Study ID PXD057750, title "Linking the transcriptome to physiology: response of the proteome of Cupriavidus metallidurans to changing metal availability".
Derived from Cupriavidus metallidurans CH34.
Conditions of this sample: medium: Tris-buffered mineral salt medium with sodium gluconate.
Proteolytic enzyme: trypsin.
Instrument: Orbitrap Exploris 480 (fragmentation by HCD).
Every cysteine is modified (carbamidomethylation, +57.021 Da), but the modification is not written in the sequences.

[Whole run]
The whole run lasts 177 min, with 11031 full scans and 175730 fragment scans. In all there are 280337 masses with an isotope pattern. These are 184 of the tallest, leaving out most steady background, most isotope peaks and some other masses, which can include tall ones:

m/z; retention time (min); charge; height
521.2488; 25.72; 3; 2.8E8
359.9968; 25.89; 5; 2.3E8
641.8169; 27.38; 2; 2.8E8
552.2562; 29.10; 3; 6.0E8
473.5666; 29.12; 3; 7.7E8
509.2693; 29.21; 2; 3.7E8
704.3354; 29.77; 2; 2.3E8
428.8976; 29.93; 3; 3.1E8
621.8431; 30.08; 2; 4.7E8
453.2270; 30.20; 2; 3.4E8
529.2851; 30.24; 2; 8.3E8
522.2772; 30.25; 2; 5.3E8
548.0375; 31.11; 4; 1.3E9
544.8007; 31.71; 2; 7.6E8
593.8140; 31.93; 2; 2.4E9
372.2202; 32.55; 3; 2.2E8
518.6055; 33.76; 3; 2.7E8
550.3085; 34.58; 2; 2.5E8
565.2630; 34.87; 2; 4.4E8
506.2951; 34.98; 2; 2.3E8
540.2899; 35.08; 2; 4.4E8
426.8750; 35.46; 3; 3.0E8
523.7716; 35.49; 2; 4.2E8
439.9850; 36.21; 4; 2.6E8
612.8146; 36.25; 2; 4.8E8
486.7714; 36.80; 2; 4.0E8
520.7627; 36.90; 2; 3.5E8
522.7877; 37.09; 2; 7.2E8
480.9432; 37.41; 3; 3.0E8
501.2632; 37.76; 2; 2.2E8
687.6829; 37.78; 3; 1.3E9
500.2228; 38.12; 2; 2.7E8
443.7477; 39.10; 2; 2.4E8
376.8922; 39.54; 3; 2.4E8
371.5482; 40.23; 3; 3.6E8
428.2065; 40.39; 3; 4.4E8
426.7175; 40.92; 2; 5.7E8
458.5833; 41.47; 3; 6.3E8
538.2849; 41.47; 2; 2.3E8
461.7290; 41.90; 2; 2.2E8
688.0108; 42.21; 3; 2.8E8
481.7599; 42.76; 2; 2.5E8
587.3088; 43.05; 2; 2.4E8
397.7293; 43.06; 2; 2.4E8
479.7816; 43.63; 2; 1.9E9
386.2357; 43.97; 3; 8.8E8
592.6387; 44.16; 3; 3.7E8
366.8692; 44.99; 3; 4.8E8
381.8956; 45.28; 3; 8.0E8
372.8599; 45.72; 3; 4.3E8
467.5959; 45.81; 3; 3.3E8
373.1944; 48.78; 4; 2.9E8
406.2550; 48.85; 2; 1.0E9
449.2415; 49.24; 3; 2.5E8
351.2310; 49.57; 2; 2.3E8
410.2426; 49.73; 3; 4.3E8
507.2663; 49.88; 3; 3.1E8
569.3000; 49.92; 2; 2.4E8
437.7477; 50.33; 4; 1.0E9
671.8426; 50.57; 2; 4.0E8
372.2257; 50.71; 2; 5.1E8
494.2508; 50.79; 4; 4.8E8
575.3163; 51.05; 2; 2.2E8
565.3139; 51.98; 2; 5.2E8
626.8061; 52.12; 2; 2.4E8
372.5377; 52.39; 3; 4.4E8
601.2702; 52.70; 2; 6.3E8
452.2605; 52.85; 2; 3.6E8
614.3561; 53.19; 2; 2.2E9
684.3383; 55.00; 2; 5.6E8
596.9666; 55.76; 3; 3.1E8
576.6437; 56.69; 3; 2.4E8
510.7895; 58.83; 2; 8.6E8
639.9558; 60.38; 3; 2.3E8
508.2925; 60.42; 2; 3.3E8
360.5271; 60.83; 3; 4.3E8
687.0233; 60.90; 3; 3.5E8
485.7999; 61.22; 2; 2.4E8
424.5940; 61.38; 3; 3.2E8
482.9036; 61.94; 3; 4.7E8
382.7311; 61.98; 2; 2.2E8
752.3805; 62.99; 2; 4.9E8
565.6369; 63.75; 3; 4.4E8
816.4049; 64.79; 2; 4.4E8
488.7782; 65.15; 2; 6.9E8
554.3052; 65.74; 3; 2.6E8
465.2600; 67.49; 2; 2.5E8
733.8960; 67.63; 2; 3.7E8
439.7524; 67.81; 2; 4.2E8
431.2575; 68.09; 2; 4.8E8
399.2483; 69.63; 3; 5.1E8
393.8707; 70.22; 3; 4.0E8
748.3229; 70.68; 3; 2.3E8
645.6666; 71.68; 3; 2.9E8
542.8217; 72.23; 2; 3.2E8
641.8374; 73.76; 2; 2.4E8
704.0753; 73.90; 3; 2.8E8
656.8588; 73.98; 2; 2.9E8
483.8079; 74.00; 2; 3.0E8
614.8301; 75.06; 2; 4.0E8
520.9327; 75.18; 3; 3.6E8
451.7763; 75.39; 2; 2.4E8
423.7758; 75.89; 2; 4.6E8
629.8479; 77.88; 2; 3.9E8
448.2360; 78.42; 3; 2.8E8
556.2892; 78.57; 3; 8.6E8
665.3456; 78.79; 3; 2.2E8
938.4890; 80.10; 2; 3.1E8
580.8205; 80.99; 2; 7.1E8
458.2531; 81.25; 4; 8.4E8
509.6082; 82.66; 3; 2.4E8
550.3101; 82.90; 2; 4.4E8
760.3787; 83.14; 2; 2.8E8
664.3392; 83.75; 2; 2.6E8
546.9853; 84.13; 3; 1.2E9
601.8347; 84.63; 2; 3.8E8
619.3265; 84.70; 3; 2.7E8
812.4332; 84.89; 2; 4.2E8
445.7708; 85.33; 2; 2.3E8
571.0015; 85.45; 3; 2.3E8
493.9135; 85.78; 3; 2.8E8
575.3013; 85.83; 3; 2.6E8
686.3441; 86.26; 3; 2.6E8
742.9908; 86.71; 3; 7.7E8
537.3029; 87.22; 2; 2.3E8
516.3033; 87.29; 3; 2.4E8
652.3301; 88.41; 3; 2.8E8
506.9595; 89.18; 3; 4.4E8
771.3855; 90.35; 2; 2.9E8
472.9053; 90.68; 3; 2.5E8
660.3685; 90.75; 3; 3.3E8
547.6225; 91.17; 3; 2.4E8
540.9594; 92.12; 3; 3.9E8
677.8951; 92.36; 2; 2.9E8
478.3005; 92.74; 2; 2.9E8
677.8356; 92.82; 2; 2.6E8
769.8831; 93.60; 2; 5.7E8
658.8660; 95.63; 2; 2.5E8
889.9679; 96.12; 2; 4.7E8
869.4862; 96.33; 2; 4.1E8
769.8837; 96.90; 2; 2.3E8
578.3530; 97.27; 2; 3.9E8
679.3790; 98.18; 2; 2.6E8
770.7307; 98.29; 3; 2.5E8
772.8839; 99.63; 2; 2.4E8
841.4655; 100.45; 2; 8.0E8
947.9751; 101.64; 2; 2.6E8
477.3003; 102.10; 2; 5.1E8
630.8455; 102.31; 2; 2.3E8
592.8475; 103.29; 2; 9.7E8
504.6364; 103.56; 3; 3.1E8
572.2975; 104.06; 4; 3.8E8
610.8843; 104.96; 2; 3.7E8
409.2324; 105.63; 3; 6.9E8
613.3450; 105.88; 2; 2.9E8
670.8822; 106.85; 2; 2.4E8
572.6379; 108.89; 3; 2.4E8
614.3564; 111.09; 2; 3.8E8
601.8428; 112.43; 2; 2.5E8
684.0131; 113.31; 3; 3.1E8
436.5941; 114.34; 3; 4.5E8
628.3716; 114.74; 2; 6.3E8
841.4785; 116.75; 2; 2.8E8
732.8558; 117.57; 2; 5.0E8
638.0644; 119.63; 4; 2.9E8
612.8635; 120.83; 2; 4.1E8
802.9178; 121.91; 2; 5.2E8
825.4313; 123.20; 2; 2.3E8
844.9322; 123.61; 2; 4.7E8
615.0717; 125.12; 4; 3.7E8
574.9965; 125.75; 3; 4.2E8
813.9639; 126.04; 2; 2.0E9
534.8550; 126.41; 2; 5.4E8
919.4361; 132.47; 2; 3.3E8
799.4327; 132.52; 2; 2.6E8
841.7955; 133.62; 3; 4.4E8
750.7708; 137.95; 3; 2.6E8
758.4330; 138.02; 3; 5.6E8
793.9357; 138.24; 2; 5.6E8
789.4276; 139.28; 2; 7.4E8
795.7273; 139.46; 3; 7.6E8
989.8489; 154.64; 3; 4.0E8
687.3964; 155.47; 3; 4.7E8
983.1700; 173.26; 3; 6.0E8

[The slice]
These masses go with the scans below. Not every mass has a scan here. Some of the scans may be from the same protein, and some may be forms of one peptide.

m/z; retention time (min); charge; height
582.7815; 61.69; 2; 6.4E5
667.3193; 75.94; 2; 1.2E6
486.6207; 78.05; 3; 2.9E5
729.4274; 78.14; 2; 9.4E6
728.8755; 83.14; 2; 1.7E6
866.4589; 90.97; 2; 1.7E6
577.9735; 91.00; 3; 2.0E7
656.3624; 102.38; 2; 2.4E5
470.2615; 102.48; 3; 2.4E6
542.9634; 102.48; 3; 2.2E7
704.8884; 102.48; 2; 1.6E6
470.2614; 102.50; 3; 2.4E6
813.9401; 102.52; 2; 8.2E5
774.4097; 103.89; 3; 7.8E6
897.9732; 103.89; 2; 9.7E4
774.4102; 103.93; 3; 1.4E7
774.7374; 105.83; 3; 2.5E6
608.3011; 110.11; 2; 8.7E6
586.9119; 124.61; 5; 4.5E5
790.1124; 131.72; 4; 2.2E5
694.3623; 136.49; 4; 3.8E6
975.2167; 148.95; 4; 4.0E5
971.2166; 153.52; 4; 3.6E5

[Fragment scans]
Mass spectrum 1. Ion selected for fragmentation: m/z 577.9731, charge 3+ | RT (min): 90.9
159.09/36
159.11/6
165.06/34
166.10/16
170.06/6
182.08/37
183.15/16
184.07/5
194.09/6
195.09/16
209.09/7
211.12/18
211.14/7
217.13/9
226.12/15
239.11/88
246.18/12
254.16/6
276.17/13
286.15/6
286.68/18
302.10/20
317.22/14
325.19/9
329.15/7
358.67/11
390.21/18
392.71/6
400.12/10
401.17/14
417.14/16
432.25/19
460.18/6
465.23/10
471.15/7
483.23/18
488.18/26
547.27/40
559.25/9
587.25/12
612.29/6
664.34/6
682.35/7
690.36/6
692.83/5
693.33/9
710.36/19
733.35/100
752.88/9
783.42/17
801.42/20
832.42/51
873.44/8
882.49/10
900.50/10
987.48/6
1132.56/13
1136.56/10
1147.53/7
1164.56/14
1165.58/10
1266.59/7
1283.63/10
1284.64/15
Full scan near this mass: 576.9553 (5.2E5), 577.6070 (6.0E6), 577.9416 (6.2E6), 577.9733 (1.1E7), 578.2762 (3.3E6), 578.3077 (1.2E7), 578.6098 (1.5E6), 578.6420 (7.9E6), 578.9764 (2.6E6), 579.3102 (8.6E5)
Matched peaks:
- 159.09: imm W
- 159.11: y3^2+
- 246.18: y2
- 276.17: b2
- 302.10: internal-DDA
- 317.22: y3
- 325.19: internal-NPI
- 358.67: y6-NH3^2+
- 390.21: b3
- 392.71: b8-NH3^2+
- 401.17: internal-DDAV
- 417.14: internal-WDD
- 432.25: y4
- 488.18: internal-WDDA
- 547.27: y5
- 733.35: y6
- 783.42: b8-H2O
- 801.42: b8
- 832.42: y7
- 882.49: b9-H2O
- 900.50: b9
- 1132.56: y11
- 1283.63: b12-NH3
Candidate: FKNPIGGSVVWDDAVK
Confidence: 99%
Other candidates: none

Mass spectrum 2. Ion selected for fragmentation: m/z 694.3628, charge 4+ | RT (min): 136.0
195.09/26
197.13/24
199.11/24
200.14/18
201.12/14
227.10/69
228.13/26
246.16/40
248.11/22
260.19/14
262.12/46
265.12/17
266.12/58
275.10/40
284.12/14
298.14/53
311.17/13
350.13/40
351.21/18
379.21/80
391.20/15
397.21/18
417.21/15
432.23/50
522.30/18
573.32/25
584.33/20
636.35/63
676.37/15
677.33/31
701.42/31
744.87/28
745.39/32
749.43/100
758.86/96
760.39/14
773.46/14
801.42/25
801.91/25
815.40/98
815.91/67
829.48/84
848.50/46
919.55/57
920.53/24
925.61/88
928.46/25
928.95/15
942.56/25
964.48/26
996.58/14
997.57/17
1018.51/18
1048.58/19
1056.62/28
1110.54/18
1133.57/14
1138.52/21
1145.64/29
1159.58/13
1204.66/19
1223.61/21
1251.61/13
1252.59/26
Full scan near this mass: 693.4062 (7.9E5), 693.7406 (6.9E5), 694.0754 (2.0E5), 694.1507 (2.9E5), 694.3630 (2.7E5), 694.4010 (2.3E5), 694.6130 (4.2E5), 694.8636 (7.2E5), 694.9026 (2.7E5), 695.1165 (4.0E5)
Matched peaks:
- 195.09: b2
- 197.13: internal-PV
- 199.11: internal-PE-CO
- 200.14: internal-LN-CO
- 201.12: internal-VT
- 227.10: internal-PE
- 228.13: internal-LN
- 246.16: y2
- 248.11: b3-H2O
- 266.12: b3
- 298.14: internal-PEA
- 350.13: internal-EGY
- 351.21: a4
- 379.21: b4
- 397.21: internal-PEAV
- 522.30: y4
- 573.32: y10^2+
- 636.35: y5
- 676.37: b7
- 677.33: b13^2+
- 749.43: y6
- 758.86: b14^2+
- 815.40: b15^2+
- 848.50: y7
- 919.55: y8
- 928.46: b17^2+
- 1048.58: y9
- 1145.64: y10
Candidate: HGALPVTGYRDEGYLPEAVLNYLAR
Confidence: 99%
Other candidates: none

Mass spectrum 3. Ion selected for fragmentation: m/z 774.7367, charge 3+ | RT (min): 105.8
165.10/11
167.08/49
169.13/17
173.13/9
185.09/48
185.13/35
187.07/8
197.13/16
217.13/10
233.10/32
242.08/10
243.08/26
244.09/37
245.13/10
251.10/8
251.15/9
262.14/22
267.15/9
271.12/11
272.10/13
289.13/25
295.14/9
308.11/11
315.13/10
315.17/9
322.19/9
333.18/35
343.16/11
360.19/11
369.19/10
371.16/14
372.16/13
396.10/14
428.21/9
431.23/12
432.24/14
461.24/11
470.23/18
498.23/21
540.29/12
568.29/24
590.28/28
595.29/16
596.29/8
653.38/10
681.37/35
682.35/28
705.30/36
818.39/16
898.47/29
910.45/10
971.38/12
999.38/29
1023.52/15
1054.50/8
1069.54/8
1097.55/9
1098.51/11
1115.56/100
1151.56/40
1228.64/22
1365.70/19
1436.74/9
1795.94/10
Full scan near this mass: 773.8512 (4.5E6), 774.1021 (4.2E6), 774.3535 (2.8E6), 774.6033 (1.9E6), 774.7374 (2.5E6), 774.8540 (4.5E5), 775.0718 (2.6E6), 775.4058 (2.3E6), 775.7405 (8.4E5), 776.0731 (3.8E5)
Matched peaks:
- 185.13: b2
- 244.09: internal-GGE
- 315.13: internal-EQG
- 315.17: y3-H2O
- 322.19: internal-AHL
- 333.18: y3
- 343.16: internal-GGEV
- 360.19: internal-PVY
- 372.16: internal-YAH
- 428.21: b5
- 431.23: internal-PVYA
- 461.24: y4
- 568.29: internal-PVYAH
- 590.28: y5
- 681.37: internal-PVYAHL
- 705.30: y6
- 818.39: y7
- 898.47: y16^2+
- 1069.54: y20^2+
- 1097.55: y10-H2O
- 1098.51: y10-NH3
- 1115.56: y10
- 1228.64: y11
- 1365.70: y12
- 1436.74: y13
- 1795.94: y16
Candidate: ALGGEVPVYAHLPTVLN[+0.9840]EQGEK
Confidence: 99%
Other candidates: none

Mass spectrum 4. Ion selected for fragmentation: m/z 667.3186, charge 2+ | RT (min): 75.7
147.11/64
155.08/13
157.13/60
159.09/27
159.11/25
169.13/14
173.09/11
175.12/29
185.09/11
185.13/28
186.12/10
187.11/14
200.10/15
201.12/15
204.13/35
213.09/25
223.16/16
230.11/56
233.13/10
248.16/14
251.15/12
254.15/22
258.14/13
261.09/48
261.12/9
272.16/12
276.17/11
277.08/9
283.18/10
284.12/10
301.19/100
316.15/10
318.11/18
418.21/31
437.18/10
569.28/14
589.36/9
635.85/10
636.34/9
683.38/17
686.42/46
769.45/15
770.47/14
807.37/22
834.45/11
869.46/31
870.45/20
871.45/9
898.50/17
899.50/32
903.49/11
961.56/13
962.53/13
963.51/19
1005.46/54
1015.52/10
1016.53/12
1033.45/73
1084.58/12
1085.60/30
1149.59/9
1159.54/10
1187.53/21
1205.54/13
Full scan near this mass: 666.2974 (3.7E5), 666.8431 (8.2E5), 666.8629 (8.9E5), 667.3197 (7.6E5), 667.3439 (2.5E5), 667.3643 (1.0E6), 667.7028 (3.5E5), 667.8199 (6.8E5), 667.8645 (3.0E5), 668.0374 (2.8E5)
Matched peaks:
- 147.11: y1
- 159.09: imm W
- 186.12: y2-H2O
- 187.11: y2-NH3
- 204.13: y2
- 261.09: b2
- 283.18: y3-H2O
- 284.12: internal-EPG
- 301.19: y3
- 318.11: b3
- 569.28: internal-WRPE
- 683.38: y6
- 869.46: y7
- 1005.46: a8
- 1016.53: y8
- 1033.45: b8
- 1159.54: a10
- 1187.53: b10
Candidate: YN[-17.0265]GFWRPEPGK
Confidence: 70%
Other candidates: none

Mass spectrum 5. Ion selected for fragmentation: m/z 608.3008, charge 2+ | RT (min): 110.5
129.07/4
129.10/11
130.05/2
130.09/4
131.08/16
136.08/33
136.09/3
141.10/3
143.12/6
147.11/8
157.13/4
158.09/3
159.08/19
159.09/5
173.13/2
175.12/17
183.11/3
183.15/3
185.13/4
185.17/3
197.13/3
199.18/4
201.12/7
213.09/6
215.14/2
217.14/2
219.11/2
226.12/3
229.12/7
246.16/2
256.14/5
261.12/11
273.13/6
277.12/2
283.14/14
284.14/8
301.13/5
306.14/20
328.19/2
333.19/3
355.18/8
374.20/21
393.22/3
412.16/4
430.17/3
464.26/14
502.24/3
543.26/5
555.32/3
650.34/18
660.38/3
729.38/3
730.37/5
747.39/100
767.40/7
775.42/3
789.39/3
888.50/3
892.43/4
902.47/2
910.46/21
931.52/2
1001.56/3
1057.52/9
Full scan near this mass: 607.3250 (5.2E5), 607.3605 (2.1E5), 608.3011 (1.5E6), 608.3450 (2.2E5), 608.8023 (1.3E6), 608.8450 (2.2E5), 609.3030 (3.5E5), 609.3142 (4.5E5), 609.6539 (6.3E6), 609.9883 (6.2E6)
Matched peaks:
- 131.08: a2
- 136.08: imm Y
- 158.09: y1-NH3
- 159.08: b2
- 159.09: imm W
- 175.12: y1
- 219.11: internal-AF
- 246.16: y2
- 256.14: internal-PW-CO
- 261.12: internal-YP
- 284.14: internal-PW
- 306.14: b3
- 355.18: internal-PWA
- 374.20: y6^2+
- 393.22: y3
- 464.26: y4
- 502.24: internal-PWAF
- 650.34: y5
- 730.37: y6-NH3
- 747.39: y6
- 910.46: y7
- 1057.52: y8
Candidate: SAFYPWAFAR
Confidence: 99%
Other candidates: none

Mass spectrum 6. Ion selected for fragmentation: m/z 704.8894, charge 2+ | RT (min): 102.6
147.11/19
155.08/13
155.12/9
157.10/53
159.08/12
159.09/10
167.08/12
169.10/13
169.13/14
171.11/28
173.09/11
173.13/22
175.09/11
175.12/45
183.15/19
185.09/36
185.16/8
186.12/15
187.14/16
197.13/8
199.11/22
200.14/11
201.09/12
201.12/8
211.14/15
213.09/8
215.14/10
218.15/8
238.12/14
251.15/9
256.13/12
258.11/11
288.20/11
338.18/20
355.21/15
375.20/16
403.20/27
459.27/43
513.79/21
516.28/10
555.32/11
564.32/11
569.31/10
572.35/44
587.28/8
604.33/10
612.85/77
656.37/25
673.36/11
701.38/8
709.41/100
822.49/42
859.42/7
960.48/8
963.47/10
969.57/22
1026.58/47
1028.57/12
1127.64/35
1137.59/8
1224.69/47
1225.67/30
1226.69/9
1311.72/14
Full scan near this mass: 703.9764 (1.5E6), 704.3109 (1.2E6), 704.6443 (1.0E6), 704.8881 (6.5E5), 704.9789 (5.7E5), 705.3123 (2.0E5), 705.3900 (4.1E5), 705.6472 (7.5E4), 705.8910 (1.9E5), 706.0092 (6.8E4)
Matched peaks:
- 157.10: a2
- 159.08: internal-TG
- 167.08: b2-H2O
- 171.11: internal-LG
- 175.12: y1
- 185.09: b2
- 199.11: internal-PT
- 238.12: internal-PTG-H2O
- 251.15: internal-IH
- 256.13: internal-PTG
- 288.20: y2
- 355.21: y6^2+
- 403.20: internal-PTGF
- 459.27: y4
- 513.79: y9^2+
- 516.28: internal-PTGFI
- 555.32: y5-NH3
- 564.32: y10^2+
- 572.35: y5
- 587.28: b6
- 604.33: y11-NH3^2+
- 612.85: y11^2+
- 656.37: y12^2+
- 709.41: y6
- 822.49: y7
- 969.57: y8
- 1026.58: y9
- 1127.64: y10
- 1224.69: y11
- 1311.72: y12
Candidate: PSPTGFIHLGNIR
Confidence: 99%
Other candidates: none

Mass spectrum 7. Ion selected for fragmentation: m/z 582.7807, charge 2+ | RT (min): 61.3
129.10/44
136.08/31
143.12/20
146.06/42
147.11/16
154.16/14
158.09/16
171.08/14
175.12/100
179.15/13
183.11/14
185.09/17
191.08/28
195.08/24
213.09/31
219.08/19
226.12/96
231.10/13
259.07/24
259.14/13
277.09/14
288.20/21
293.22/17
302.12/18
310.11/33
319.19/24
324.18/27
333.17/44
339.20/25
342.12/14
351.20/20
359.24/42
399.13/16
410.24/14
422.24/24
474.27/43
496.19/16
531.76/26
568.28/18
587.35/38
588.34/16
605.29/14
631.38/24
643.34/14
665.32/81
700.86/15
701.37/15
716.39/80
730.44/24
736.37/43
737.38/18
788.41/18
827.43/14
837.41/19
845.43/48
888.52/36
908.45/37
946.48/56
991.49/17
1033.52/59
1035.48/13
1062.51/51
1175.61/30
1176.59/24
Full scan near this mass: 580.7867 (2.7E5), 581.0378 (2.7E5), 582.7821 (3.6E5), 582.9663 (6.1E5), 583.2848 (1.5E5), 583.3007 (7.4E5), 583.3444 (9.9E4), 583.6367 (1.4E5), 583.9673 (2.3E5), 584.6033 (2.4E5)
Matched peaks:
- 158.09: y1-NH3
- 175.12: y1
- 191.08: a2
- 219.08: b2
- 288.20: y2
- 302.12: b3-H2O
- 359.24: y3
- 474.27: y4
- 587.35: y5
- 716.39: y6
- 827.43: y7-H2O
- 845.43: y7
- 946.48: y8
- 1033.52: y9
Candidate: MSTEELDALR
Confidence: 99%
Other candidates: none

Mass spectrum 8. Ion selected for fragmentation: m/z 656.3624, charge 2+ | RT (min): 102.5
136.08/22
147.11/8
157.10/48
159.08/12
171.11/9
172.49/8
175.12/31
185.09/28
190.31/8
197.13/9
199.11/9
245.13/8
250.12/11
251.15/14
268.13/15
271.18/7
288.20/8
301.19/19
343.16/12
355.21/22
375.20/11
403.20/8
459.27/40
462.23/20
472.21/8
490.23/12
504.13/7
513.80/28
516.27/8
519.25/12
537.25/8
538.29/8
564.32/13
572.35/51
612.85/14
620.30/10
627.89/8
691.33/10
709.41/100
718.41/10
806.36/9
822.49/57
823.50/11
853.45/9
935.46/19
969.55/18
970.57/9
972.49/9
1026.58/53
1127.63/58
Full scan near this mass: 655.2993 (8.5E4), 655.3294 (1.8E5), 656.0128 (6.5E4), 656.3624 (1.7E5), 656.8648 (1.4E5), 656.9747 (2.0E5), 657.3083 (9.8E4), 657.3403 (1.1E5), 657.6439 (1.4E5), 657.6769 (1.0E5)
Against scan 6, this peptide measures about 97.05 Da lighter. Recurring here: scan 6's y6^2+, y7, y8, y9, y9^2+, y10, y10^2+ and y11^2+. Shifted by that mass: scan 6's b6 to 490.23 (b5 here).
Matched peaks:
- 157.10: a2
- 159.08: internal-TG
- 171.11: internal-LG
- 175.12: y1
- 185.09: b2
- 199.11: internal-PT
- 251.15: internal-IH
- 268.13: b3-H2O
- 271.18: y2-NH3
- 288.20: y2
- 343.16: b4
- 355.21: y6^2+
- 403.20: internal-PTGF
- 459.27: y4
- 462.23: a5
- 472.21: b5-H2O
- 490.23: b5
- 513.80: y9^2+
- 564.32: y10^2+
- 572.35: y5
- 612.85: y11^2+
- 709.41: y6
- 822.49: y7
- 853.45: b8
- 969.55: y8
- 1026.58: y9
- 1127.63: y10
Candidate: SPTGFIHLGNIR
Confidence: 99%
Other candidates: none

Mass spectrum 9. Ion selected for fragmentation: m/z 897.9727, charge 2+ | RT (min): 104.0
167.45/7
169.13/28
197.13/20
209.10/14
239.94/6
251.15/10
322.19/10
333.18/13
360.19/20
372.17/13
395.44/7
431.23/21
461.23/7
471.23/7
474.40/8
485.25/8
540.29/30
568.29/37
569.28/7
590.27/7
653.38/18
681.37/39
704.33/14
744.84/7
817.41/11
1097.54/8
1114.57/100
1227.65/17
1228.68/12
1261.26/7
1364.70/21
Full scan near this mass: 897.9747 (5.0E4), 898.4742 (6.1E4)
Compared with scan 3, this peptide measures about 527.26 Da lighter. Recurring here: that scan's y3, y4 and y5.
Matched peaks:
- 169.13: a2
- 197.13: b2
- 209.10: internal-AH
- 251.15: internal-HL
- 322.19: internal-AHL
- 333.18: y3
- 360.19: b3
- 372.17: internal-YAH
- 431.23: b4
- 461.23: y4
- 471.23: internal-VYAH
- 485.25: internal-YAHL
- 540.29: a5
- 568.29: b5
- 590.27: y5
- 653.38: a6
- 681.37: b6
- 704.33: y6
- 817.41: y7
- 1097.54: y10-NH3
- 1114.57: y10
- 1227.65: y11
- 1364.70: y12
Candidate: PVYAHLPTVLNEQGEK
Confidence: 99%
Other candidates: none

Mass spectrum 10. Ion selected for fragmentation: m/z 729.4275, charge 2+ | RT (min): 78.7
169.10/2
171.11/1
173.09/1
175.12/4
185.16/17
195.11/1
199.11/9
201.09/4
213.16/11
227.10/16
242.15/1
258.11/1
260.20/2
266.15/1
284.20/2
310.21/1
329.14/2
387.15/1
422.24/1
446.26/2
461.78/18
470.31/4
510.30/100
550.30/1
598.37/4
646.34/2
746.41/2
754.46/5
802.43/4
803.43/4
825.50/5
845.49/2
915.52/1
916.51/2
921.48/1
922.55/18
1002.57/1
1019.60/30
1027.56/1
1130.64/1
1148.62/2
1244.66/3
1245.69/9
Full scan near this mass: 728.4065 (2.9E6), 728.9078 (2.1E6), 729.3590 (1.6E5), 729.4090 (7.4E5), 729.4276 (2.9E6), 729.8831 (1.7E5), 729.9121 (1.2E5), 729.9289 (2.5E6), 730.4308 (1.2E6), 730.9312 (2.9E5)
Matched peaks:
- 169.10: internal-PA
- 175.12: y1
- 185.16: a2
- 195.11: internal-PP
- 199.11: internal-PE-CO
- 213.16: b2
- 227.10: internal-PE
- 266.15: internal-PPA
- 310.21: b3
- 422.24: internal-PPAGV
- 461.78: y9^2+
- 470.31: y4
- 510.30: y10^2+
- 550.30: internal-PPAGVQ
- 598.37: y5
- 754.46: y7
- 825.50: y8
- 922.55: y9
- 1002.57: y10-NH3
- 1019.60: y10
- 1130.64: y11-H2O
- 1245.69: y12
Candidate: VLPEPPAGVQPVVR
Confidence: 99%
Other candidates: none
Probable co-eluting peptide: IVAEQLGVAEADIK (2+), giving y2 260.20, b3 284.20, y4 446.26, y6 646.34, y8 802.43, y9 915.52

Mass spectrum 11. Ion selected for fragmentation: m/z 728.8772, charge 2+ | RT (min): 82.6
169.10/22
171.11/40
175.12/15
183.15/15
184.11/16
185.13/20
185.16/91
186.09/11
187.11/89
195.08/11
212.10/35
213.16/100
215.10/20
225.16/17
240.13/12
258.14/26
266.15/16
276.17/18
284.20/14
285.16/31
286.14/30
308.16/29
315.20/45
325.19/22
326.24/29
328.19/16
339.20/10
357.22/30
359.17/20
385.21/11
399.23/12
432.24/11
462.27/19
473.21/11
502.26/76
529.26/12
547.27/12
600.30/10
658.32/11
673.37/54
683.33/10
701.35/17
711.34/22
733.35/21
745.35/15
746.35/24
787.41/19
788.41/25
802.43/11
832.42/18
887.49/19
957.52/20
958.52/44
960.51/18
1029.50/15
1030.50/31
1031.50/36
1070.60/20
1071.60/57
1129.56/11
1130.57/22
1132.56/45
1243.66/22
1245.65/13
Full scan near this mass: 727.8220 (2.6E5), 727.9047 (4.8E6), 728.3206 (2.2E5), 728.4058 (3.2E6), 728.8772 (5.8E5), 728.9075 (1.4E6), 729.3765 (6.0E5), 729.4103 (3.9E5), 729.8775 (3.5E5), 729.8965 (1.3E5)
Against scan 1, the neutral mass is about 275.16 Da lighter. The peaks in common include scan 1's y4, y5, y6, y7 and y11.
Matched peaks:
- 184.11: a2
- 195.08: b2-NH3
- 212.10: b2
- 308.16: b3-NH3
- 325.19: b3
- 432.24: y4
- 529.26: y5-H2O
- 547.27: y5
- 733.35: y6
- 832.42: y7
- 1132.56: y11
- 1245.65: y12
Candidate: NPIGGSVVWDDAVK
Confidence: 90%
Other candidates: none

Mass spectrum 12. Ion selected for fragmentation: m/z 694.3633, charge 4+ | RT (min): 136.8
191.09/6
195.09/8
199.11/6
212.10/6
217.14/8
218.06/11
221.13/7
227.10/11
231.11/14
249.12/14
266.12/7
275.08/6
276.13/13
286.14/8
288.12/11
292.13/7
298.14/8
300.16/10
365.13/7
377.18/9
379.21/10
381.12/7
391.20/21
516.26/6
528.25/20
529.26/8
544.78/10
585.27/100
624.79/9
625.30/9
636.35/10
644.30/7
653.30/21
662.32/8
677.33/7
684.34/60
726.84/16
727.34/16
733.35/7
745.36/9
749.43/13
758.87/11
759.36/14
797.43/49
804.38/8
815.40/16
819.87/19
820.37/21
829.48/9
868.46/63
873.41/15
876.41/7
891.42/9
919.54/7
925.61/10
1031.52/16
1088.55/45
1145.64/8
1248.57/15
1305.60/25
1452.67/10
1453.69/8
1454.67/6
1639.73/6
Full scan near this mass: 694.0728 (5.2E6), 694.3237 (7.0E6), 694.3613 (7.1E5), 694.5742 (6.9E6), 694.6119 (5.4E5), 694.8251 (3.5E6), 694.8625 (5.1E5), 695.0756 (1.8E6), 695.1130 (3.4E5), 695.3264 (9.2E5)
The same precursor as scan 2. Shared peaks include scan 2's b4, b13^2+, b14^2+, b15^2+, y5, y6, y8 and y10.
Matched peaks:
- 195.09: b2
- 266.12: b3
- 379.21: b4
- 636.35: y5
- 677.33: b13^2+
- 749.43: y6
- 758.87: b14^2+
- 759.36: b14^2+ 13C
- 815.40: b15^2+
- 919.54: y8
- 1145.64: y10
Candidate: HGALPVTGYRDEGYLPEAVLNYLAR
Confidence: 90%
Other candidates: none

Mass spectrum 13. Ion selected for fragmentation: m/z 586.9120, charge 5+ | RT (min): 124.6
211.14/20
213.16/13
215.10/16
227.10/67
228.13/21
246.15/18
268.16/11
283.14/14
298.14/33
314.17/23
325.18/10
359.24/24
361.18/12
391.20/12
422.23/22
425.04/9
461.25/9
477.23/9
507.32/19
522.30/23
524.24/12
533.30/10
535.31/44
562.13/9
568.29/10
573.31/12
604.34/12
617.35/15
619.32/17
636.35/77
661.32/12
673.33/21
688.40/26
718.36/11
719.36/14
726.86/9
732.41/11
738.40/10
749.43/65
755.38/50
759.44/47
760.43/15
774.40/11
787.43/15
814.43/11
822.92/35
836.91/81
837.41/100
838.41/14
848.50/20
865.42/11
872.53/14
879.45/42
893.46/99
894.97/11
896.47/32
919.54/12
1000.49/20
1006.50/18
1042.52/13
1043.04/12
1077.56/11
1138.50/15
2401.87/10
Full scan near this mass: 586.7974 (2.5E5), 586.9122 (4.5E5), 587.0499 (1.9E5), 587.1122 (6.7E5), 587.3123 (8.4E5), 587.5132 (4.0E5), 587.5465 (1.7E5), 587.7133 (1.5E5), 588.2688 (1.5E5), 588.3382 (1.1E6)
Relative to scan 12, the neutral mass is about 156.10 Da heavier. Shared peaks include that scan's y5, y6 and y8. Shifted by that mass, divided by the ion's charge: scan 12's b3 to 422.23 (b4 here), b4 to 535.31 (b5 here), b13^2+ to 755.38 (b14^2+ here), b14^2+ to 836.91 (b15^2+ here), b15^2+ to 893.46 (b16^2+ here).
Matched peaks:
- 211.14: internal-LP
- 213.16: internal-VL
- 227.10: internal-PE
- 228.13: internal-LN
- 246.15: y2
- 268.16: b5^2+
- 298.14: internal-PEA
- 359.24: y3
- 391.20: internal-LNY
- 422.23: b4
- 507.32: a5
- 522.30: y4
- 535.31: b5
- 619.32: y5-NH3
- 636.35: y5
- 718.36: b13-NH3^2+
- 726.86: b13^2+
- 732.41: y6-NH3
- 749.43: y6
- 755.38: b14^2+
- 836.91: b15^2+
- 837.41: b15^2+ 13C
- 848.50: y7
- 893.46: b16^2+
- 919.54: y8
- 1006.50: b18^2+
Candidate: RHGALPVTGYRDEGYLPEAVLNYLAR
Confidence: 99%
Other candidates: none

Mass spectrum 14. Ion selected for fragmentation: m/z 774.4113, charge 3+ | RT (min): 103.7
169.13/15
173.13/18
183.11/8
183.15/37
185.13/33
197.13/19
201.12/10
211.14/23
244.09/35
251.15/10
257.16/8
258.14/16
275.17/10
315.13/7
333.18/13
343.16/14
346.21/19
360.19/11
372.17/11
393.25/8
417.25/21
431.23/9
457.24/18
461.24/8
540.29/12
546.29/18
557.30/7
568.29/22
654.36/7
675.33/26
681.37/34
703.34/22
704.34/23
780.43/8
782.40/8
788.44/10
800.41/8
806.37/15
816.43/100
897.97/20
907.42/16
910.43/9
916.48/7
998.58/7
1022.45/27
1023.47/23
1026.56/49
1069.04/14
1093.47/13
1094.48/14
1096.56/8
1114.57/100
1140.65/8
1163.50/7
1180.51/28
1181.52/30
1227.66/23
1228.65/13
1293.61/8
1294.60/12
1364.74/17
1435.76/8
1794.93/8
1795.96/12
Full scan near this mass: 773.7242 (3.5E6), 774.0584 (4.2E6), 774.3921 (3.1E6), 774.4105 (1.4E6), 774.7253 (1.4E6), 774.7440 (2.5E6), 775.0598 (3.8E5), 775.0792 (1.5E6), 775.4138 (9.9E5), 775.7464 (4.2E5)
Against scan 3, the neutral mass is about 0.98 Da lighter. The peaks in common include that scan's b2, y3 and y4. Moved by the same mass: that scan's y10 to 1114.57, y11 to 1227.66, y12 to 1364.74, y13 to 1435.76, y16 to 1794.93.
Matched peaks:
- 185.13: b2
- 244.09: internal-GGE
- 258.14: y2-H2O
- 315.13: internal-EQG
- 333.18: y3
- 343.16: internal-GGEV
- 360.19: internal-PVY
- 372.17: internal-YAH
- 431.23: internal-PVYA
- 461.24: y4
- 681.37: internal-PVYAHL
- 897.97: y16^2+
- 916.48: y8
- 1069.04: y20^2+
- 1096.56: y10-H2O
- 1114.57: y10
- 1227.66: y11
- 1364.74: y12
- 1435.76: y13
- 1794.93: y16
Candidate: ALGGEVPVYAHLPTVLNEQGEK
Confidence: 90%
Other candidates: none

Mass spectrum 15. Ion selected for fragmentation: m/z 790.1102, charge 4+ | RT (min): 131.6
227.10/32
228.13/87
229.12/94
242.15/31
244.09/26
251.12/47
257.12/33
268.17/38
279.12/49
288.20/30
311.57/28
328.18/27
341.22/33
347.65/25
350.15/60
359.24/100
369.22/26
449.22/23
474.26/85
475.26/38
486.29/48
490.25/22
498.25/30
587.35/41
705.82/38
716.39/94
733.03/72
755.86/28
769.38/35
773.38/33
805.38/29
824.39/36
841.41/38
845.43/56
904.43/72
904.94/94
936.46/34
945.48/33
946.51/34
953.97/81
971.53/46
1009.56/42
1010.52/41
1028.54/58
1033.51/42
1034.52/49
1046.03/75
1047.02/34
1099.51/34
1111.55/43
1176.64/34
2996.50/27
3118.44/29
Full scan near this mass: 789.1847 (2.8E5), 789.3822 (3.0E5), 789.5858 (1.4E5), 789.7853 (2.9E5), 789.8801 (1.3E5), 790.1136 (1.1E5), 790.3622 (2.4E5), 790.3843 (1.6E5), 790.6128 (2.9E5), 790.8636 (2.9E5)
Relative to scan 7, the neutral mass is about 1992.86 Da heavier. The peaks in common include scan 7's y2, y3, y4, y5, y6, y7 and y9.
Matched peaks:
- 229.12: b2
- 288.20: y2
- 359.24: y3
- 474.26: y4
- 587.35: y5
- 716.39: y6
- 845.43: y7
- 1033.51: y9
- 1034.52: y9 13C
Candidate: EVVQQMLDNELAYHCYMSTEELDALR
Confidence: 90%
Other candidates: none

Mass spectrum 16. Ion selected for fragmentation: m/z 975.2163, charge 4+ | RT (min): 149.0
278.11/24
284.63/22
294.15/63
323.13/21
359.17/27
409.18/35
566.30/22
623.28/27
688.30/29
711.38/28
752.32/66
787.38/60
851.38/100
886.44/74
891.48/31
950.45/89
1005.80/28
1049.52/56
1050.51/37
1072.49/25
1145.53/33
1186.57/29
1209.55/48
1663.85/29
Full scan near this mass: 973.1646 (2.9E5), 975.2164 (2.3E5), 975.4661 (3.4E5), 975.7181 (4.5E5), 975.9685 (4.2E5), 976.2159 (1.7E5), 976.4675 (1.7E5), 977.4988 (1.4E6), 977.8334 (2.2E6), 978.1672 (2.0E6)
Matched peaks:
- 278.11: internal-YN
- 294.15: y2
- 359.17: internal-CVV
- 409.18: y3
- 623.28: internal-PTYNF
- 752.32: y6
- 851.38: y7
- 950.45: y8
- 1049.52: y9
- 1209.55: y10
Candidate: IEISNDELDDLVIARPDGTPTYNFCVVVDDLDM[+15.9949]K
Confidence: 60%
Other candidates: none

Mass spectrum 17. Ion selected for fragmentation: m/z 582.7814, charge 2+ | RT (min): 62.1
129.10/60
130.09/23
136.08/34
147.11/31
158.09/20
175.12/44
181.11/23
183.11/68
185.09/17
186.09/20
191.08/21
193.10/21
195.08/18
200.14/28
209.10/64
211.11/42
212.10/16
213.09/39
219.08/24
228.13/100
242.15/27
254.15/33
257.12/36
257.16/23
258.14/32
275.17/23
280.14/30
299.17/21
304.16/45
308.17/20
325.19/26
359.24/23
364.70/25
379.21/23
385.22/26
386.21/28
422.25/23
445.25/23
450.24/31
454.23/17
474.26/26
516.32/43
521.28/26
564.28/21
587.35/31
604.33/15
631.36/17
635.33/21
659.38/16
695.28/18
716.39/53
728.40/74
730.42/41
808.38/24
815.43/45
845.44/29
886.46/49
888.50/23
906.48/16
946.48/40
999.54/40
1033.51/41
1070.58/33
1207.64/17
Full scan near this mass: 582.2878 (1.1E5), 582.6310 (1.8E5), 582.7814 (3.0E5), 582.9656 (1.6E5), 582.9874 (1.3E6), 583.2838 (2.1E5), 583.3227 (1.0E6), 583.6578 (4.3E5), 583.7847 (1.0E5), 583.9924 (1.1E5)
Same precursor as scan 7. Shared peaks include scan 7's y1, y3, y4, y5, y6, y7, y8 and y9.
Matched peaks:
- 158.09: y1-NH3
- 175.12: y1
- 191.08: a2
- 219.08: b2
- 359.24: y3
- 474.26: y4
- 587.35: y5
- 716.39: y6
- 845.44: y7
- 946.48: y8
- 1033.51: y9
Candidate: MSTEELDALR
Confidence: 99%
Other candidates: none

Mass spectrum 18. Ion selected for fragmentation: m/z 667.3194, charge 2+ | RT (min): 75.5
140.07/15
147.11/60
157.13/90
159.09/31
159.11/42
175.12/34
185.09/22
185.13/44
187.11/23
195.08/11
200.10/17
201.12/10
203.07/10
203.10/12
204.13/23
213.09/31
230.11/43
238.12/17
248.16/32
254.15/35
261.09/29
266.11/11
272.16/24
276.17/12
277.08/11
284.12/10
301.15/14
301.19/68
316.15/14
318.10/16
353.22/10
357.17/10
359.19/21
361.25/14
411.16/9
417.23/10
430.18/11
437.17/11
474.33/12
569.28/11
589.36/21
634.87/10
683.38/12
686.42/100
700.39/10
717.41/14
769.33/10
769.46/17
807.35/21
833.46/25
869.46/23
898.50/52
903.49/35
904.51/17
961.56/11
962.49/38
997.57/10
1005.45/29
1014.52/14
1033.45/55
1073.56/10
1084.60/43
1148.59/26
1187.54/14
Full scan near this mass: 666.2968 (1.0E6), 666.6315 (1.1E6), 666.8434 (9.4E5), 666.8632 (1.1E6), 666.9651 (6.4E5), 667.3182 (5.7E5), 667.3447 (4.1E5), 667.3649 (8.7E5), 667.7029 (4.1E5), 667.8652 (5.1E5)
Matched peaks:
- 147.11: y1
- 159.09: imm W
- 187.11: y2-NH3
- 204.13: y2
- 261.09: b2
- 266.11: internal-EPG-H2O
- 284.12: internal-EPG
- 301.19: y3
- 683.38: y6
- 807.35: b6
- 869.46: y7
- 1005.45: a8
- 1033.45: b8
- 1073.56: y9
- 1187.54: b10
Candidate: YN[-17.0265]GFWRPEPGK
Confidence: 70%
Other candidates: none

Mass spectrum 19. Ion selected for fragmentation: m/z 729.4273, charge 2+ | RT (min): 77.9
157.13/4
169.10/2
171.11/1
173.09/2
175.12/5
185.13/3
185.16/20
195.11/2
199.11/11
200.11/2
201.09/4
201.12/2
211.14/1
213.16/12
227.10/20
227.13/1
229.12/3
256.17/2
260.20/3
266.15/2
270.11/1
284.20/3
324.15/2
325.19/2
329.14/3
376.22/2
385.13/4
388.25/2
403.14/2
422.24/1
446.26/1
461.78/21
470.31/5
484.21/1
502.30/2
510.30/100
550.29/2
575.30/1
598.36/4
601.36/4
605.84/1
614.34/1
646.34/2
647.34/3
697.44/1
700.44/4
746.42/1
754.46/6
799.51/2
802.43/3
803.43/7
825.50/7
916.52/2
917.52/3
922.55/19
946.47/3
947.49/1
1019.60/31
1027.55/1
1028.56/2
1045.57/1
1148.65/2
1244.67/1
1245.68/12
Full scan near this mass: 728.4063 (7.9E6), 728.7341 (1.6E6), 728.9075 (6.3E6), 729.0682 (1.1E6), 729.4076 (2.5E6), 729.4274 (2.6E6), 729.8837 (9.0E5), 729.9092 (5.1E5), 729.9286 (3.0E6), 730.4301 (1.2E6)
The same precursor as scan 10. Recurring here: that scan's y4, y5, y7, y8, y9, y9^2+, y10 and y10^2+.
Matched peaks:
- 169.10: internal-PA
- 175.12: y1
- 185.16: a2
- 195.11: internal-PP
- 199.11: internal-PE-CO
- 211.14: internal-LP
- 213.16: b2
- 227.10: internal-PE
- 266.15: internal-PPA
- 324.15: internal-PEP
- 325.19: internal-VQP
- 422.24: internal-PPAGV
- 461.78: y9^2+
- 470.31: y4
- 510.30: y10^2+
- 550.29: internal-PPAGVQ
- 598.36: y5
- 697.44: y6
- 754.46: y7
- 825.50: y8
- 922.55: y9
- 1019.60: y10
Candidate: VLPEPPAGVQPVVR
Confidence: 99%
Other candidates: none
Probable co-eluting peptide: IVAEQLGVAEADIK (2+), giving y2 260.20, b3 284.20, y4 446.26, y5 575.30, y6 646.34, y8 802.43

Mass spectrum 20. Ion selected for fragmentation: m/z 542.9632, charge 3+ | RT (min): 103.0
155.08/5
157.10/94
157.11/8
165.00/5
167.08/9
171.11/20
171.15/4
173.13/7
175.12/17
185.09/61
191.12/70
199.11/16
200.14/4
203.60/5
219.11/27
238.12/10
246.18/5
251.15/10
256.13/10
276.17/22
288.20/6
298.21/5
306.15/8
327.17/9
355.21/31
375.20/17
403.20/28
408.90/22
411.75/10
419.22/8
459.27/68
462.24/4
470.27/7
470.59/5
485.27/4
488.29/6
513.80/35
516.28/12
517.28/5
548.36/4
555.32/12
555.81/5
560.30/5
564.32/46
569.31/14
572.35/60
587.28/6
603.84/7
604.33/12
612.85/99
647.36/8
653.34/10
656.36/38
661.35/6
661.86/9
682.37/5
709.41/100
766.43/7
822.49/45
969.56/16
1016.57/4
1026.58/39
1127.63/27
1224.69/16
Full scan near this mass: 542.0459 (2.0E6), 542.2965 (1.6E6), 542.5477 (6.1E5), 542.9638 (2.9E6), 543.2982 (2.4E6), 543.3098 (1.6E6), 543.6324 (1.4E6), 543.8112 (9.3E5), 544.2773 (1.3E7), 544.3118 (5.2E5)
Relative to scan 6, the neutral mass is about 218.10 Da heavier. The two peak together, so the shorter may have broken off the longer in the ion source. The peaks in common include that scan's y8, y9, y9^2+, y10, y10^2+, y11, y11^2+ and y12^2+. Moved by the same mass: scan 6's b2 to 403.20 (b4 here).
Matched peaks:
- 157.10: internal-PS-CO
- 167.08: internal-PS-H2O
- 171.11: internal-LG
- 175.12: y1
- 185.09: internal-PS
- 191.12: a2
- 199.11: internal-PT
- 219.11: b2
- 238.12: internal-APS-H2O
- 251.15: internal-IH
- 256.13: internal-APS
- 288.20: y2
- 306.15: internal-TGF
- 355.21: y6^2+
- 375.20: a4
- 403.20: b4
- 411.75: y7^2+
- 459.27: y4
- 513.80: y9^2+
- 516.28: internal-PTGFI
- 555.32: y5-NH3
- 564.32: y10^2+
- 572.35: y5
- 587.28: internal-PSPTGF
- 603.84: y11-H2O^2+
- 604.33: y11-NH3^2+
- 612.85: y11^2+
- 647.36: y12-H2O^2+
- 653.34: internal-PTGFIH
- 656.36: y12^2+
- 709.41: y6
- 822.49: y7
- 969.56: y8
- 1026.58: y9
- 1127.63: y10
- 1224.69: y11
Candidate: FAPSPTGFIHLGNIR
Confidence: 99%
Other candidates: none

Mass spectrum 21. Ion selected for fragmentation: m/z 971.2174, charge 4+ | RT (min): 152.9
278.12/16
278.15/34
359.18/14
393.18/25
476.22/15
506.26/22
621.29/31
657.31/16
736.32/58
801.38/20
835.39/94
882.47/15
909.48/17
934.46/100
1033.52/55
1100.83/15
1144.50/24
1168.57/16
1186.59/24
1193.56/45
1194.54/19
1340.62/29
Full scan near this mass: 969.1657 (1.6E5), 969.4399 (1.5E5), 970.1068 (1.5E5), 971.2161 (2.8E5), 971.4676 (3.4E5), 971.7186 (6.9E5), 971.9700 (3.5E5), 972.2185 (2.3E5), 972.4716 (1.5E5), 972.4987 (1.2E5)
Matched peaks:
- 278.15: y2
- 359.18: internal-CVV
- 393.18: y3
- 476.22: internal-PTYN
- 506.26: y4
- 621.29: y5
- 736.32: y6
- 801.38: b7
- 835.39: y7
- 934.46: y8
- 1033.52: y9
- 1144.50: b10
- 1193.56: y10
- 1340.62: y11
Candidate: IEISNDELDDLVIARPDGTPTYNFCVVVDDLDMK
Confidence: 90%
Other candidates: none

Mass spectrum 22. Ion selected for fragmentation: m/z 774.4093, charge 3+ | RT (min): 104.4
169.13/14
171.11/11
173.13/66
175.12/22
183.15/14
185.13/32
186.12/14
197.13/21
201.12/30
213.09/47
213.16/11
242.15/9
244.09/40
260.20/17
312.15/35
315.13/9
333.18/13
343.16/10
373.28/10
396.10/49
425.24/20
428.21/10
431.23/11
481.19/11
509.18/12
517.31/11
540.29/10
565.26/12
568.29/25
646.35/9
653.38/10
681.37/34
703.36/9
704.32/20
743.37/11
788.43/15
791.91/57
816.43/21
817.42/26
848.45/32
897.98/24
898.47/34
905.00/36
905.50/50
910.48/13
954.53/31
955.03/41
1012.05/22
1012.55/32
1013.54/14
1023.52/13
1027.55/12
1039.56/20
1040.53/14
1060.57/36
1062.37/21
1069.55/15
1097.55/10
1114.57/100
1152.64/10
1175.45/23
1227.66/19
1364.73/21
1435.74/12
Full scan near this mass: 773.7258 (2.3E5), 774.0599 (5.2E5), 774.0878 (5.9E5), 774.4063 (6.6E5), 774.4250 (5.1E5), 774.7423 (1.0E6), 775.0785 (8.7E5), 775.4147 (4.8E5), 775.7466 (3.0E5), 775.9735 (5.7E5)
Same precursor as scan 14. Shared peaks include scan 14's b2, y3, y10, y11, y12, y13 and y16^2+.
Matched peaks:
- 185.13: b2
- 242.15: b3
- 244.09: internal-GGE
- 315.13: internal-EQG
- 333.18: y3
- 343.16: internal-GGEV
- 425.24: internal-EVPV
- 428.21: b5
- 431.23: internal-PVYA
- 568.29: internal-PVYAH
- 681.37: internal-PVYAHL
- 704.32: y6
- 817.42: y7
- 897.98: y16^2+
- 898.47: y8-H2O
- 1012.05: y18^2+
- 1012.55: y18^2+ 13C
- 1023.52: b20^2+
- 1040.53: y19^2+
- 1097.55: y10-NH3
- 1114.57: y10
- 1227.66: y11
- 1364.73: y12
- 1435.74: y13
Candidate: ALGGEVPVYAHLPTVLNEQGEK
Confidence: 99%
Other candidates: none

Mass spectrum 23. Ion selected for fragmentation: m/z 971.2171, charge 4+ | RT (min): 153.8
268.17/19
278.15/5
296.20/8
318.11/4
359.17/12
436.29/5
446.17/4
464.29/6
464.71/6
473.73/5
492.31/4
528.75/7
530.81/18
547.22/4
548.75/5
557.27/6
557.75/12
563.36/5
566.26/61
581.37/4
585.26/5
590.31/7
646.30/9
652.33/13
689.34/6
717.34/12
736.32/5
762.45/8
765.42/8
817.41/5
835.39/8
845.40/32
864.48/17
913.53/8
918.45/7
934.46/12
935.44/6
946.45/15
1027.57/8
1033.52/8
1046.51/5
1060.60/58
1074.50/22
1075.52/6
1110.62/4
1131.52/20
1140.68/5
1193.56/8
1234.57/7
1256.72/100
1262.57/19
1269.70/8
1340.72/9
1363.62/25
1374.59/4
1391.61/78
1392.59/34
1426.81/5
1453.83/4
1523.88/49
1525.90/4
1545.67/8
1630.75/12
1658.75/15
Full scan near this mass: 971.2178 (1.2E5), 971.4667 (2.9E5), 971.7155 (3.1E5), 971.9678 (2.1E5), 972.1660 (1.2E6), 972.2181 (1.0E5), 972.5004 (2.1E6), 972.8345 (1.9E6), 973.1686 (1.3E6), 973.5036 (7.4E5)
Same precursor as scan 21. Recurring here: that scan's y2, y6, y7, y8, y9 and y10.
Matched peaks:
- 278.15: y2
- 736.32: y6
- 835.39: y7
- 934.46: y8
- 1033.52: y9
- 1193.56: y10
Candidate: IEISNDELDDLVIARPDGTPTYNFCVVVDDLDMK
Confidence: 60%
Other candidates: none

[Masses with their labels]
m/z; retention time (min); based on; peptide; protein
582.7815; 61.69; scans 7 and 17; MSTEELDALR; gltX
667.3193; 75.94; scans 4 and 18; YN[-17.0265]GFWRPEPGK (uncertain); gltX, if the peptide is right
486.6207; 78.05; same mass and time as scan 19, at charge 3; VLPEPPAGVQPVVR; gltX
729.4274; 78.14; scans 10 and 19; VLPEPPAGVQPVVR; gltX
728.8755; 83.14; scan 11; NPIGGSVVWDDAVK; gltX
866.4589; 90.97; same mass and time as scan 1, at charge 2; FKNPIGGSVVWDDAVK; gltX
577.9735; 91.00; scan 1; FKNPIGGSVVWDDAVK; gltX
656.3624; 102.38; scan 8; SPTGFIHLGNIR; gltX
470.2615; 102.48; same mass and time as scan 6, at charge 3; PSPTGFIHLGNIR; gltX
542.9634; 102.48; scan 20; FAPSPTGFIHLGNIR; gltX
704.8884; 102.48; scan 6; PSPTGFIHLGNIR; gltX
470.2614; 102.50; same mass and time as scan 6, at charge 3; PSPTGFIHLGNIR; gltX
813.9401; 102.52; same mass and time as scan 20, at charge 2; FAPSPTGFIHLGNIR; gltX
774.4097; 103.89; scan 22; ALGGEVPVYAHLPTVLNEQGEK; gltX
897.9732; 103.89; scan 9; PVYAHLPTVLNEQGEK; gltX
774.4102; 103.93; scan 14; ALGGEVPVYAHLPTVLNEQGEK; gltX
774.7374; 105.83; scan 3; ALGGEVPVYAHLPTVLN[+0.9840]EQGEK; gltX
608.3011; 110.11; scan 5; SAFYPWAFAR; gltX
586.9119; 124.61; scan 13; RHGALPVTGYRDEGYLPEAVLNYLAR; gltX
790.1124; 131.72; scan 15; EVVQQMLDNELAYHCYMSTEELDALR; gltX
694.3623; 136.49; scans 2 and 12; HGALPVTGYRDEGYLPEAVLNYLAR; gltX
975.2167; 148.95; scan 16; IEISNDELDDLVIARPDGTPTYNFCVVVDDLDM[+15.9949]K (uncertain); gltX, if the peptide is right
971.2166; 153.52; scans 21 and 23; IEISNDELDDLVIARPDGTPTYNFCVVVDDLDMK; gltX

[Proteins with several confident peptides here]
- Scans 1, 2, 3, 5, 6, 7, 8, 9, 10, 11, 12, 13, 14, 15, 17, 19, 20, 21 and 22: 14 peptides of Glutamate--tRNA ligase (gltX, Q1LLF7). These scans cover residues 9-33, 86-111, 134-163, 166-199, 222-243 and 247-272 of its 465 residues. Scans 4, 16, 18 and 23 may belong here too.